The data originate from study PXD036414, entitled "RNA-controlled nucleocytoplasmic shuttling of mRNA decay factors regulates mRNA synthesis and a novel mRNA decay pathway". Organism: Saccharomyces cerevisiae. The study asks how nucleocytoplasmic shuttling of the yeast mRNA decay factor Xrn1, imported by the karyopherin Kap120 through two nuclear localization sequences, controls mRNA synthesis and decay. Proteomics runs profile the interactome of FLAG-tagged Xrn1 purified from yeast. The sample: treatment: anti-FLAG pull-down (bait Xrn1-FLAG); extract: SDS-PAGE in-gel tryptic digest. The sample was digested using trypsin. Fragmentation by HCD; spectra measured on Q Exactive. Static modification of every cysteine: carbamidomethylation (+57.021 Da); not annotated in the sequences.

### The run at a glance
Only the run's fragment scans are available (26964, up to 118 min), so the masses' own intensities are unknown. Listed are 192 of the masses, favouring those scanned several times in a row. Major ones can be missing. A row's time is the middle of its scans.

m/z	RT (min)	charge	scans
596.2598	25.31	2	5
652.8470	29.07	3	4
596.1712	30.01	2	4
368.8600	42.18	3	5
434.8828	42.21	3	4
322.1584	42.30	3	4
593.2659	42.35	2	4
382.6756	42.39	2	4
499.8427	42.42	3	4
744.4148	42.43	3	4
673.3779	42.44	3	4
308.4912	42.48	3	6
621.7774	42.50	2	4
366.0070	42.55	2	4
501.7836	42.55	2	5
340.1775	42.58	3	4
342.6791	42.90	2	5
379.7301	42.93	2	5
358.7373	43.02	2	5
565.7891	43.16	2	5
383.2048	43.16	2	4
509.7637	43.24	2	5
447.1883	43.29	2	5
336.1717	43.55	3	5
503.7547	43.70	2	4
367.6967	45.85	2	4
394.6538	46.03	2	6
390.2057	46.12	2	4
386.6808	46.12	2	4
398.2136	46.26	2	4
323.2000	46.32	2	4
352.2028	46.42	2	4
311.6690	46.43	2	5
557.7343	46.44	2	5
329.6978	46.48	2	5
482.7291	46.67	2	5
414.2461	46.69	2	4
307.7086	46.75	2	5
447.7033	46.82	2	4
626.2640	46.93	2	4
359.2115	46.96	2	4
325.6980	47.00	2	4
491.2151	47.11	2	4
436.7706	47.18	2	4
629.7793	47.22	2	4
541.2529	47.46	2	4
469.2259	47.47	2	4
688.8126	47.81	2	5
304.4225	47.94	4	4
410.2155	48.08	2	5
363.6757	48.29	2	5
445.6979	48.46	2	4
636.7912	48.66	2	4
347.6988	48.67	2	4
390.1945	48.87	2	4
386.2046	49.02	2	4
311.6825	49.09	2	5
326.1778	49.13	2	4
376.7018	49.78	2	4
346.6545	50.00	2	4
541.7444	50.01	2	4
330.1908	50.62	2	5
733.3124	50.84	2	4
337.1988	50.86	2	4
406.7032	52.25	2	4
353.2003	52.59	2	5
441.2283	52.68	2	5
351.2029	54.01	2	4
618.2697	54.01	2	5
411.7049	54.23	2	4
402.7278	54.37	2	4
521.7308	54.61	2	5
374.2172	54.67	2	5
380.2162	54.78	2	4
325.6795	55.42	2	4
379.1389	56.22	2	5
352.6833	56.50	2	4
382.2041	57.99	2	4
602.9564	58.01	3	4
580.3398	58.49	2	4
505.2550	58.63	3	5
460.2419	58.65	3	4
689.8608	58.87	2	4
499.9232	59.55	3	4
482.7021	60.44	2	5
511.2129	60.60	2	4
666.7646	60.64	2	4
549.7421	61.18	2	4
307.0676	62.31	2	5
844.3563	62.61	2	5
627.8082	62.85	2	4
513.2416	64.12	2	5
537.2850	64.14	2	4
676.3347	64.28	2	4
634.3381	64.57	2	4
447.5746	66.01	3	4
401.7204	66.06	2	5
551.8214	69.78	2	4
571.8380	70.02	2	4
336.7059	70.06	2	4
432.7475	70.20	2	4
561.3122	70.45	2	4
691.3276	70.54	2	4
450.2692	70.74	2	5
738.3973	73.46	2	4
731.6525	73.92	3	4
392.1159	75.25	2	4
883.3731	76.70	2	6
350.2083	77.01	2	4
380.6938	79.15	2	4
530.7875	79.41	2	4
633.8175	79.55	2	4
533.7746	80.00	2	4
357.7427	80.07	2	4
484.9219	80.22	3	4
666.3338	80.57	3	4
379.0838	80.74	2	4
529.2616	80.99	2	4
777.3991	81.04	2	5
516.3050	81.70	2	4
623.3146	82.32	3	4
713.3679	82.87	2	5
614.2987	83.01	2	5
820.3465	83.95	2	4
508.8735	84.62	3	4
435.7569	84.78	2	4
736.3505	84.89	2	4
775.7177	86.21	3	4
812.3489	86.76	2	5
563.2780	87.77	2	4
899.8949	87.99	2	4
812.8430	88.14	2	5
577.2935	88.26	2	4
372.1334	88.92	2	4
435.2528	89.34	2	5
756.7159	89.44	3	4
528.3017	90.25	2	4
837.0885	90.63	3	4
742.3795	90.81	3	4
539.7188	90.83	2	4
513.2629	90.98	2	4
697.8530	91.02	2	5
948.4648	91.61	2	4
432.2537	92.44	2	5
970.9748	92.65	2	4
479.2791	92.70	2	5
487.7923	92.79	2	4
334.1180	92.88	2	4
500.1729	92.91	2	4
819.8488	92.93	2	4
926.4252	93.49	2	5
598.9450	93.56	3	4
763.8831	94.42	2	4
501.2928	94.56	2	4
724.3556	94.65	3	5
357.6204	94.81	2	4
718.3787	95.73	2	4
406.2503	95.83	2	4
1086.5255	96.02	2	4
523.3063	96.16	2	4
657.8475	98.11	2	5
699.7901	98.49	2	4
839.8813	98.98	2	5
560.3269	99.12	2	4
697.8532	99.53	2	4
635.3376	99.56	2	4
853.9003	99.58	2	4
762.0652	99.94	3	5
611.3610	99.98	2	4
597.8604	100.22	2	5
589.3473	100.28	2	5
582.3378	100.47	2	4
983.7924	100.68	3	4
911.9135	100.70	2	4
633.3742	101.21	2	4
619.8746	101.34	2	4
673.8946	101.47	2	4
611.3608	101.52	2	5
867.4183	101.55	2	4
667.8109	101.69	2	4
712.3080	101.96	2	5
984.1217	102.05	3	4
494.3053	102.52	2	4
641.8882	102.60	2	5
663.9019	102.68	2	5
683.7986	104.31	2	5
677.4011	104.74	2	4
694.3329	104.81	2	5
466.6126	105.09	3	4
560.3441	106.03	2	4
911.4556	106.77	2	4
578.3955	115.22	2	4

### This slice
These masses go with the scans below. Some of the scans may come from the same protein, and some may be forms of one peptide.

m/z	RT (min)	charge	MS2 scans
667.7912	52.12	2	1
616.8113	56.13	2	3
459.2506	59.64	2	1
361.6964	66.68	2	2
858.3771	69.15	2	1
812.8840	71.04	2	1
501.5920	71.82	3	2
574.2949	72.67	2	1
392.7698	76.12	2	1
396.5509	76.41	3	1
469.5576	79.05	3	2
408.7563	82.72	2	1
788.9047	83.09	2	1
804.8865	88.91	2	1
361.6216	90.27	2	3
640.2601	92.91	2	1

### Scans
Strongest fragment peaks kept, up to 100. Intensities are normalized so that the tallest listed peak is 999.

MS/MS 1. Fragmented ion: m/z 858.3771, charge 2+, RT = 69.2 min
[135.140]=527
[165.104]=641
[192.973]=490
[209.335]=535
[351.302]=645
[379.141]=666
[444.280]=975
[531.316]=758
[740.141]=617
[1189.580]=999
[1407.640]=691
Fragment ions: 444.280 -> y4, 531.316 -> y5, 1189.580 -> y12, 1407.640 -> y14, 379.141 -> b3
Peptide call: FCAM[Oxidation]TGDGVNDSPSLK isolated at M+1
Match probability: 0.90
Could also be: -
From: Sodium/potassium exporting P-type ATPase 2 (ENA2, Q01896) (or a close relative)

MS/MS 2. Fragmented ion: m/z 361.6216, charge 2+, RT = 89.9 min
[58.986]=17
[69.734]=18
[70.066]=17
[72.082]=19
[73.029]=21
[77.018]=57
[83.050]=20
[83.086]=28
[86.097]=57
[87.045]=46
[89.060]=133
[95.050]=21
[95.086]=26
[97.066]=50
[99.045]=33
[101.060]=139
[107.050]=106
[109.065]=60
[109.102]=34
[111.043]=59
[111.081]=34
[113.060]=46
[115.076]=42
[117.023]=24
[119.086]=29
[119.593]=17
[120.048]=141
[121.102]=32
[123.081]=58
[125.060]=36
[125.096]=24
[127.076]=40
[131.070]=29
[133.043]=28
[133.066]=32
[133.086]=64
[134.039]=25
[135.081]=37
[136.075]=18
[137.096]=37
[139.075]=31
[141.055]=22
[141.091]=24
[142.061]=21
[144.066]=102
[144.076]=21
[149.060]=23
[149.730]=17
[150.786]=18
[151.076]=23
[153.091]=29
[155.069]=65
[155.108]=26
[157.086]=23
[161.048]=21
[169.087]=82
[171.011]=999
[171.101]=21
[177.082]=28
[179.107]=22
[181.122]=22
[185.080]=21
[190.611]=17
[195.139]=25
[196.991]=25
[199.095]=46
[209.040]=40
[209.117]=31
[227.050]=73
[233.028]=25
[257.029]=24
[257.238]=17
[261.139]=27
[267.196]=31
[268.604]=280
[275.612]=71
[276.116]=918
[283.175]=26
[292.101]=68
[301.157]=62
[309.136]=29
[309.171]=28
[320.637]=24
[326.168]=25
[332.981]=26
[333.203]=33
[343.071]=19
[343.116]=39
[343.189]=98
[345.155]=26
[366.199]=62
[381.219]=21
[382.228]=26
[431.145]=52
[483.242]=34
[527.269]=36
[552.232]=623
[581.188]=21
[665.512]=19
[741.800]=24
Fragment ions: nothing assigned
Peptide call: unassigned

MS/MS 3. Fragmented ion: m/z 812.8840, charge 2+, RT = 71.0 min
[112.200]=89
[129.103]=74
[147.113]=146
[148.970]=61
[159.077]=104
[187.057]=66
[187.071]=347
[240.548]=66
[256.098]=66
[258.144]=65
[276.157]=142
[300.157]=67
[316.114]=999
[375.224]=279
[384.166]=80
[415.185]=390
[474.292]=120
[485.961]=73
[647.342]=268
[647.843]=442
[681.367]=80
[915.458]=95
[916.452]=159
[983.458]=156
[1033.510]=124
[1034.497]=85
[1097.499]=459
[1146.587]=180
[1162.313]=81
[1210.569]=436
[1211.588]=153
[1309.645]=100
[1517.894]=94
Fragment ions: 147.113 -> y1, 276.157 -> y2, 375.224 -> y3, 474.292 -> y4, 983.458 -> y8, 1097.499 -> y9, 1210.569 -> y10, 1309.645 -> y11, 187.071 -> b2, 316.114 -> b3, 415.185 -> b4, 129.103 -> y1-H2O, 258.144 -> y2-H2O, 1146.587 -> y10-CH4SO, 159.077 -> a2, 300.157 -> int(AEV)
Peptide call: DAEVLNCM[Oxidation]TTVVEK
Match probability: 0.99
Could also be: -
From: Exportin-1 (CRM1, P30822)

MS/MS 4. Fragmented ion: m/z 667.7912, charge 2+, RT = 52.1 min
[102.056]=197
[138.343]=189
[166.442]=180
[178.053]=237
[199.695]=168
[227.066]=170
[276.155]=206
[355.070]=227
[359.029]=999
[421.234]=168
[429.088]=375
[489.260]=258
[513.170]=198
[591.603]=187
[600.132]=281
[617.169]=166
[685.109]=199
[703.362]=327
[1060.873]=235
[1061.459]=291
Fragment ions: 276.155 -> y2, 489.260 -> y4, 703.362 -> y6, 1061.459 -> y9, 102.056 -> imm E
Peptide call: SGEDDQDVNVEK
Match probability: 0.90
Could also be: -
From: Ribosome biogenesis protein SSF1 (SSF1, P38789)

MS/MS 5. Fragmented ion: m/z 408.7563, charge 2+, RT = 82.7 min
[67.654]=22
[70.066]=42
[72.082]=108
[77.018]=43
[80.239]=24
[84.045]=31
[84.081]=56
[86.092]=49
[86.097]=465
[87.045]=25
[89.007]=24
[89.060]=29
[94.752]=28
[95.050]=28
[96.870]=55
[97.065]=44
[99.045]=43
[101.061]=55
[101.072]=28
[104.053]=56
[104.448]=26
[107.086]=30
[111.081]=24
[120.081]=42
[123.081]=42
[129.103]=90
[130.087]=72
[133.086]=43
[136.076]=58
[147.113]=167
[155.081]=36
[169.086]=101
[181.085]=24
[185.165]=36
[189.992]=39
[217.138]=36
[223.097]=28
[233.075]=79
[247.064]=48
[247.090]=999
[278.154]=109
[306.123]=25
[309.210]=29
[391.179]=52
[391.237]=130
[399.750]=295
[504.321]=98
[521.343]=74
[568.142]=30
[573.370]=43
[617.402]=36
Fragment ions: 147.113 -> y1, 278.154 -> y2, 391.237 -> y3, 504.321 -> y4, 617.402 -> y5, 309.210 -> y5++, 129.103 -> y1-H2O, 130.087 -> y1-NH3, 521.343 -> b5-H2O, 101.072 -> a1, 399.750 -> precursor-H2O++, 84.045 -> imm Q-NH3, 84.081 -> imm K-NH3, 86.097 -> imm L/I, 104.053 -> imm M
Peptide call: QALLLMK
Match probability: 0.99
Could also be: -
From: Exportin-1 (CRM1, P30822)

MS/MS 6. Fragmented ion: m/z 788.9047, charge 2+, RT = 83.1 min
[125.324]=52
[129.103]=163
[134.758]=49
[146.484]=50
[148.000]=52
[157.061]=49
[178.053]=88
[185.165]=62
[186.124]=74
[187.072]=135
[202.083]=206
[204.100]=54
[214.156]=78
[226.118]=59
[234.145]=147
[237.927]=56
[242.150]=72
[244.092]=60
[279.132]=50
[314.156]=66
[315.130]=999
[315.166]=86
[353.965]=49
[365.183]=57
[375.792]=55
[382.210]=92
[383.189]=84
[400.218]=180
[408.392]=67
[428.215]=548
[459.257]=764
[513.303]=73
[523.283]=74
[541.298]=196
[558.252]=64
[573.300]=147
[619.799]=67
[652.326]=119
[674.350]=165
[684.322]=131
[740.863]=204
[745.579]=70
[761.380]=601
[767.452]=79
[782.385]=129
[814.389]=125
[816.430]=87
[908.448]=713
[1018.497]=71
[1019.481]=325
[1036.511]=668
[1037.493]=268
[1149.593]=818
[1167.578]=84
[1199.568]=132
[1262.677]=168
Fragment ions: 234.145 -> y2, 459.257 -> y4, 573.300 -> y5, 674.350 -> y6, 761.380 -> y7, 908.448 -> y8, 1036.511 -> y9, 1149.593 -> y10, 1262.677 -> y11, 187.072 -> b2, 315.130 -> b3, 428.215 -> b4, 541.298 -> b5, 816.430 -> b7, 129.103 -> y1-H2O, 1018.497 -> y9-H2O, 1019.481 -> y9-NH3, 523.283 -> b5-H2O, 652.326 -> b6-NH3, 400.218 -> a4, 513.303 -> a5, 214.156 -> int(QI-CO), 226.118 -> int(PQ), 242.150 -> int(QI), 244.092 -> int(DQ)
Peptide call: ADQILQFSTNPQSK
Match probability: 0.99
Could also be: -
From: Exportin-1 (CRM1, P30822)

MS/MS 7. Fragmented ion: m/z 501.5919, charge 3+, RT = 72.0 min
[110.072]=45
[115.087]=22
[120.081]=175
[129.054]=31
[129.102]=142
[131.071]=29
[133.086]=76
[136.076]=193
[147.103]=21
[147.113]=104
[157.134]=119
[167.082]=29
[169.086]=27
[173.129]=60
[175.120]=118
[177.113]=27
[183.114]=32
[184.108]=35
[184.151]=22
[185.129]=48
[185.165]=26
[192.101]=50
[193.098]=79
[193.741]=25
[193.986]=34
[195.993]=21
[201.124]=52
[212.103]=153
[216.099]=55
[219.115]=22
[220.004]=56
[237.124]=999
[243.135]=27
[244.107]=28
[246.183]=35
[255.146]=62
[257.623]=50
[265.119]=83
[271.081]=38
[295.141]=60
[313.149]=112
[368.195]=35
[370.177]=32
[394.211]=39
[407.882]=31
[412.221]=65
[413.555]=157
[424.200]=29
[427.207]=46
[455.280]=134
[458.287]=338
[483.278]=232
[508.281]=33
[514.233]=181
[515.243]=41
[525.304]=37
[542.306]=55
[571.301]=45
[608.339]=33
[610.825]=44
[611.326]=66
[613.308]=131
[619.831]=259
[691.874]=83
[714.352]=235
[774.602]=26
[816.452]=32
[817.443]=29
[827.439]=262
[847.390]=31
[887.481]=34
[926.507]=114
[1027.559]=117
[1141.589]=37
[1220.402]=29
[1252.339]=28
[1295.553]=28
Fragment ions: 175.120 -> y1, 427.207 -> y3, 514.233 -> y4, 257.623 -> y4++, 613.308 -> y5, 714.352 -> y6, 827.439 -> y7, 926.507 -> y8, 1027.559 -> y9, 1141.589 -> y10, 571.301 -> y10++, 619.831 -> y11++, 413.555 -> y11+++, 265.119 -> b2, 610.825 -> y11-H2O++, 237.124 -> a2, 173.129 -> int(TV-CO), 183.114 -> int(TV-H2O), 184.108 -> int(PN-CO), 201.124 -> int(TV), 212.103 -> int(PN), 216.099 -> int(NT), 295.141 -> int(PNT-H2O), 313.149 -> int(PNT), 412.221 -> int(PNTV), 525.304 -> int(PNTVL), 110.072 -> imm H, 136.076 -> imm Y, 611.326 -> y11-H2O++ 13C
Peptide call: TYPNTVLTVSHDR
Match probability: 0.99
Could also be: -
From: Protein GCN20 (GCN20, P43535)

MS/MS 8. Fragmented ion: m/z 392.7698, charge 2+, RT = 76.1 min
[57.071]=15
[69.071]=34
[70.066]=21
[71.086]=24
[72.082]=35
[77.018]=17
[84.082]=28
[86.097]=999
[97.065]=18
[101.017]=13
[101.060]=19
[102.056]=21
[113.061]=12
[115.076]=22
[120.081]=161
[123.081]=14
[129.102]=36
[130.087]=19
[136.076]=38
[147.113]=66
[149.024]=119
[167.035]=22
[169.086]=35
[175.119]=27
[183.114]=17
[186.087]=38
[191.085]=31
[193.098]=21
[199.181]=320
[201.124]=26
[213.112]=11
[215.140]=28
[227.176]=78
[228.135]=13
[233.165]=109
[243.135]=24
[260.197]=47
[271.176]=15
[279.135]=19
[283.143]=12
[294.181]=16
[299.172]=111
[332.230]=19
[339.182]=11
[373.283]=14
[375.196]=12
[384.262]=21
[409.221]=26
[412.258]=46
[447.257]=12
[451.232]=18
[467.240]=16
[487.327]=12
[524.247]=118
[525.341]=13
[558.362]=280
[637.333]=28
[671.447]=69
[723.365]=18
Fragment ions: 147.113 -> y1, 260.197 -> y2, 373.283 -> y3, 487.327 -> y4, 558.362 -> y5, 671.447 -> y6, 227.176 -> b2, 412.258 -> b4, 525.341 -> b5, 129.102 -> y1-H2O, 130.087 -> y1-NH3, 199.181 -> a2, 384.262 -> a4, 186.087 -> int(AN), 228.135 -> int(NI), 299.172 -> int(IAN), 84.082 -> imm K-NH3, 86.097 -> imm L/I
Peptide call: IIANIIK
Match probability: 0.95
Could also be: -
From: Exportin-1 (CRM1, P30822) (or a close relative)

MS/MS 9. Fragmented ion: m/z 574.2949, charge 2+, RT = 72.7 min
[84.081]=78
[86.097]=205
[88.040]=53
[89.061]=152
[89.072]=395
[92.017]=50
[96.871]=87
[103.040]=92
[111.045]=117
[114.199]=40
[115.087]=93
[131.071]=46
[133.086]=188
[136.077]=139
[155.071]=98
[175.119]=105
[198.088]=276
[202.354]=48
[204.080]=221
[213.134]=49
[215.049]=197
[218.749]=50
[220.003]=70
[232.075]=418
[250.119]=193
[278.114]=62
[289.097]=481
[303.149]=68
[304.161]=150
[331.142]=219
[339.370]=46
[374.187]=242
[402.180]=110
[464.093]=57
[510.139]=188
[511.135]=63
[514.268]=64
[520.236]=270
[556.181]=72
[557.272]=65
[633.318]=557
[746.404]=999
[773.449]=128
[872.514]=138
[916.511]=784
Fragment ions: 175.119 -> y1, 304.161 -> y2, 520.236 -> y4, 633.318 -> y5, 746.404 -> y6, 916.511 -> y8, 232.075 -> b2, 289.097 -> b3, 402.180 -> b4, 204.080 -> a2, 374.187 -> a4, 331.142 -> int(CGI), 86.097 -> imm L/I
Peptide call: ACGIIISEER
Match probability: 0.99
Could also be: -
From: Exportin-1 (CRM1, P30822)

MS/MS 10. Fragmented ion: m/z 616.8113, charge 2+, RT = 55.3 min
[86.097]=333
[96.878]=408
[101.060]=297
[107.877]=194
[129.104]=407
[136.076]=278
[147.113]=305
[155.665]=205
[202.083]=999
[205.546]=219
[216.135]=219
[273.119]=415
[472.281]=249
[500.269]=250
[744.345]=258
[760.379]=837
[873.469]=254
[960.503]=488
Fragment ions: 147.113 -> y1, 472.281 -> y4, 760.379 -> y7, 873.469 -> y8, 960.503 -> y9, 202.083 -> b2, 273.119 -> b3, 129.104 -> y1-H2O, 86.097 -> imm L/I
Peptide call: SNASISSNPEVK
Match probability: 0.99
Could also be: -
From: Seventh homolog of septin 1 (SHS1, Q07657)

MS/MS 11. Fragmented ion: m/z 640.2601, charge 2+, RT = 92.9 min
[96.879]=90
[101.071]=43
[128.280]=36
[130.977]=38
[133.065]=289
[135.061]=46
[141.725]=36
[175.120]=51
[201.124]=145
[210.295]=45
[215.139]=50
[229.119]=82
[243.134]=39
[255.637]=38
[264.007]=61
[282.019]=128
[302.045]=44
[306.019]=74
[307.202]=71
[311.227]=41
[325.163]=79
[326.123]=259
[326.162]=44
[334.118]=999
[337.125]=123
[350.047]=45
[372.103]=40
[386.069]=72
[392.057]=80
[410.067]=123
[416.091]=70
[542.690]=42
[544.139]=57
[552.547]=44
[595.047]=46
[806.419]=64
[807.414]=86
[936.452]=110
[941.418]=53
Fragment ions: nothing assigned
Peptide call: no confident match

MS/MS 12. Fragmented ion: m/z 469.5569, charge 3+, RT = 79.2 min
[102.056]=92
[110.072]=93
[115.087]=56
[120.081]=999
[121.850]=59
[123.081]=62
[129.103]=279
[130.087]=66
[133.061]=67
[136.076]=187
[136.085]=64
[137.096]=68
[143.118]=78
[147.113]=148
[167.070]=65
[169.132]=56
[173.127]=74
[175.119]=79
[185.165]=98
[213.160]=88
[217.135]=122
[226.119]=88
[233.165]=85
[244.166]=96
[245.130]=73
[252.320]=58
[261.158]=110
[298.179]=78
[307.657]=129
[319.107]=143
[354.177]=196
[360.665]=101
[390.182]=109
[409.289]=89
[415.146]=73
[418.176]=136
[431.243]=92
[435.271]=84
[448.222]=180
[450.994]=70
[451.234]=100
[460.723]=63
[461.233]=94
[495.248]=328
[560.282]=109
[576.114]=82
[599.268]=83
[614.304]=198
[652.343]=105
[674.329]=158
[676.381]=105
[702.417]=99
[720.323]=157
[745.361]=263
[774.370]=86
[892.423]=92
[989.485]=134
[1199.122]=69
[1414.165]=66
Fragment ions: 147.113 -> y1, 431.243 -> y3, 560.282 -> y4, 674.329 -> y5, 745.361 -> y6, 892.423 -> y7, 989.485 -> y8, 495.248 -> y8++, 319.107 -> b3, 418.176 -> b4, 129.103 -> y1-H2O, 130.087 -> y1-NH3, 354.177 -> b4-CH4SO, 451.234 -> b5-CH4SO, 390.182 -> a4, 448.222 -> precursor-CH4SO+++, 102.056 -> imm E, 110.072 -> imm H, 120.081 -> imm F
Peptide call: M[Oxidation]GNVPFANEFHK
Match probability: 0.99
Could also be: -
From: Exportin-1 (CRM1, P30822)

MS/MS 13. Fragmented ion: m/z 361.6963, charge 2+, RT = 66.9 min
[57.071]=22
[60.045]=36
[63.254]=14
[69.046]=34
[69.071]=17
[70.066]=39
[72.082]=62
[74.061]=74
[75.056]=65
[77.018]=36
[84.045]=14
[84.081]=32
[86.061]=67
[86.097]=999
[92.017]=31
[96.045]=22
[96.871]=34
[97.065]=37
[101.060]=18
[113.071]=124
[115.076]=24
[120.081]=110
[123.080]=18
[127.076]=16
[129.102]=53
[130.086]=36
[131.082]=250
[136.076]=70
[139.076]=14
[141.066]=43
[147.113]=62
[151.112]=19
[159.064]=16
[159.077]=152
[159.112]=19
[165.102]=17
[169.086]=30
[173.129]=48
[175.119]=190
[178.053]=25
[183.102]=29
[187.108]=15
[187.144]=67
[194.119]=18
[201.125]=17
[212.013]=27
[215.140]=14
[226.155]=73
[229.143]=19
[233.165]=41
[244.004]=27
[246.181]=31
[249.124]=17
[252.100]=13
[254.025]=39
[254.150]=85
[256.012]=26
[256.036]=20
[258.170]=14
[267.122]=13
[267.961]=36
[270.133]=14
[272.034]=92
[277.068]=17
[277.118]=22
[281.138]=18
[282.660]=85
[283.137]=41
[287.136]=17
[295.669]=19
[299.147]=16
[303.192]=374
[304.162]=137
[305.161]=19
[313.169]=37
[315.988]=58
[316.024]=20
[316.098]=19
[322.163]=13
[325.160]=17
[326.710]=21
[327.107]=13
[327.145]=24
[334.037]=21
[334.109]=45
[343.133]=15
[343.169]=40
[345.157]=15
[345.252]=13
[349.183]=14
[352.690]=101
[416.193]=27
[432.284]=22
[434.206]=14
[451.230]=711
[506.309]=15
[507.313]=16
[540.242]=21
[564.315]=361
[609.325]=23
Fragment ions: nothing assigned
Peptide call: none found

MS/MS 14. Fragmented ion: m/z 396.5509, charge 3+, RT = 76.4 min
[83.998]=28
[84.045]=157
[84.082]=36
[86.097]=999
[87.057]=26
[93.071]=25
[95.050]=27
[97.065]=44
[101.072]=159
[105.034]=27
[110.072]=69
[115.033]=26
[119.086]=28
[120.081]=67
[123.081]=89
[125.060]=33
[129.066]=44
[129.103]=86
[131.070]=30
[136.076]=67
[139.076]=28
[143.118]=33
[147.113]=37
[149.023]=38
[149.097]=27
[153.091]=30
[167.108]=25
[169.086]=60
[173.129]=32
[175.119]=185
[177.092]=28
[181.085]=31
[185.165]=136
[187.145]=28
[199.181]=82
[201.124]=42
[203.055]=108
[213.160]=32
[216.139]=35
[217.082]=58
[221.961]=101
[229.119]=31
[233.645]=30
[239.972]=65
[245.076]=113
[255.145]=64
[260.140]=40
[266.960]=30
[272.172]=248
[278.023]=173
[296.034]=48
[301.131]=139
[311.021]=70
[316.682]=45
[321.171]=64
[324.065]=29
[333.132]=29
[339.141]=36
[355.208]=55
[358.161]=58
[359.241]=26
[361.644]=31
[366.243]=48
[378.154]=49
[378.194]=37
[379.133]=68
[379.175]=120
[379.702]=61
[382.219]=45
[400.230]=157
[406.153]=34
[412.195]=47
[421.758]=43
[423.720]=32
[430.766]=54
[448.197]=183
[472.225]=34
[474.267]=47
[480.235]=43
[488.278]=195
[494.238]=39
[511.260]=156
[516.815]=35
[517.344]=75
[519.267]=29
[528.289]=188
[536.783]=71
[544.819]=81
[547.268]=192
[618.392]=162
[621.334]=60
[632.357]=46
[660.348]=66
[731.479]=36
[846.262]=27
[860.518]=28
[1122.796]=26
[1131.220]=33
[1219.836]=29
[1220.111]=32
Fragment ions: 175.119 -> y1, 272.172 -> y2, 400.230 -> y3, 528.289 -> y4, 301.131 -> b2, 448.197 -> b3, 547.268 -> b4, 660.348 -> b5, 255.145 -> y2-NH3, 382.219 -> y3-H2O, 511.260 -> y4-NH3, 632.357 -> a5, 84.045 -> imm Q-NH3, 86.097 -> imm L/I, 101.072 -> imm Q, 110.072 -> imm H, 120.081 -> imm F, 136.076 -> imm Y
Peptide call: YHFVIQQPR
Match probability: 0.99
Could also be: -
From: Exportin-1 (CRM1, P30822)

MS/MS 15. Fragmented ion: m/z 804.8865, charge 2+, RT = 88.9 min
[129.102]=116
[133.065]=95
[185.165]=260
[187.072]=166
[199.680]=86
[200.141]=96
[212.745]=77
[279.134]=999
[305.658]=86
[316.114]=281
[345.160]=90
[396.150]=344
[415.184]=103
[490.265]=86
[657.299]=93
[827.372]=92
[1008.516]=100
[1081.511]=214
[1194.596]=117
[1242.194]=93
Compared with scan 3, the neutral mass is about 16.00 Da lighter. Recurring here: scan 3's b2, b3 and b4. Moved by the same mass: scan 3's y9 to 1081.511, y10 to 1194.596.
Fragment ions: 1081.511 -> y9, 1194.596 -> y10, 187.072 -> b2, 316.114 -> b3, 415.184 -> b4, 129.102 -> y1-H2O
Peptide call: DAEVLNCMTTVVEK
Match probability: 0.90
Could also be: -
From: Exportin-1 (CRM1, P30822)

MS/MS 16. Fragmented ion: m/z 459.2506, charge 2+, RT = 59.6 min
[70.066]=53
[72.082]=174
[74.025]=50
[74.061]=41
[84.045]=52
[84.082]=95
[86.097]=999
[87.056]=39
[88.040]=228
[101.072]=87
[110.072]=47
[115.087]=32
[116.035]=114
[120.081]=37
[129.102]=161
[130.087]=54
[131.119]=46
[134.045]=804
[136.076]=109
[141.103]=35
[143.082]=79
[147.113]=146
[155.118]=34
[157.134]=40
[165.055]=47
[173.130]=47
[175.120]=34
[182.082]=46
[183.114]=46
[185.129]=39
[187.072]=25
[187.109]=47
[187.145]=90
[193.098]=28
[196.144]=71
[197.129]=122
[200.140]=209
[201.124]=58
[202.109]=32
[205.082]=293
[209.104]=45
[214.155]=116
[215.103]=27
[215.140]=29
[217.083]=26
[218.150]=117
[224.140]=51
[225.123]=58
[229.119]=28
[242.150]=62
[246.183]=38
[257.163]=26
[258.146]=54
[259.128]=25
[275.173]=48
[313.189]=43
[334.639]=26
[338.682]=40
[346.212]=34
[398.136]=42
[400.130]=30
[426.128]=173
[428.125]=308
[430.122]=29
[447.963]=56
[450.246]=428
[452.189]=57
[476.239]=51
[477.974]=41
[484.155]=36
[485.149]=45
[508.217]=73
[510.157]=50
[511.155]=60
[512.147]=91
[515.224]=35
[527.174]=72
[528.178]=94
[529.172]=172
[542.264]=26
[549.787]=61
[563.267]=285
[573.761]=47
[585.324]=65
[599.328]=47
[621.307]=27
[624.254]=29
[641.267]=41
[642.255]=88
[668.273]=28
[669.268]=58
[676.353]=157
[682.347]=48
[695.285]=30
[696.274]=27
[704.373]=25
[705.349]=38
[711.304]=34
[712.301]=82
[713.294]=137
Fragment ions: 147.113 -> y1, 218.150 -> y2, 476.239 -> y4, 563.267 -> y5, 676.353 -> y6, 338.682 -> y6++, 242.150 -> b2, 129.102 -> y1-H2O, 130.087 -> y1-NH3, 200.140 -> y2-H2O, 201.124 -> y2-NH3, 224.140 -> b2-H2O, 225.123 -> b2-NH3, 682.347 -> b6-H2O, 101.072 -> a1, 214.155 -> a2, 450.246 -> precursor-H2O++, 84.045 -> imm E-H2O, 84.082 -> imm K-NH3, 86.097 -> imm L/I
Peptide call: QLLSEEAK
Match probability: 0.99
Could also be: -
From: Protein GCN20 (GCN20, P43535)

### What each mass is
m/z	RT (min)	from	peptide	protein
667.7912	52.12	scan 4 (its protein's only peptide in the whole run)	SGEDDQDVNVEK	SSF1 (rests on one peptide)
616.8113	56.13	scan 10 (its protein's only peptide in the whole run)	SNASISSNPEVK	SHS1 (rests on one peptide)
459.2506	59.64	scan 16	QLLSEEAK	GCN20
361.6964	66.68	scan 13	unknown	-
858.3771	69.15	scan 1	FCAM[Oxidation]TGDGVNDSPSLK isolated at M+1	ENA2 (or a close relative)
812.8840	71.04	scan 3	DAEVLNCM[Oxidation]TTVVEK	CRM1
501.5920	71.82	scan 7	TYPNTVLTVSHDR	GCN20
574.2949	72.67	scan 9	ACGIIISEER	CRM1
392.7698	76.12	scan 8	IIANIIK	CRM1 (or a close relative)
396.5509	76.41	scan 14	YHFVIQQPR	CRM1
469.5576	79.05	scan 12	M[Oxidation]GNVPFANEFHK	CRM1
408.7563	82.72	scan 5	QALLLMK	CRM1
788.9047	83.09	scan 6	ADQILQFSTNPQSK	CRM1
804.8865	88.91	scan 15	DAEVLNCMTTVVEK	CRM1
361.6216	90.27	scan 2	unknown	-
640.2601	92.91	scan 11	unknown	-

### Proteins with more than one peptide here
- Scans 3, 5, 6, 8, 9, 12, 14 and 15: 7 peptides of Exportin-1 (CRM1, P30822). These scans cover residues 51-64, 608-616, 647-656, 698-704, 808-821, 918-929 and 955-961 of its 1084 residues. 1 of the peptides could also come from a close relative.
- Scans 7 and 16: 2 peptides of Protein GCN20 (GCN20, P43535). These scans cover residues 285-292 and 412-424 of its 752 residues.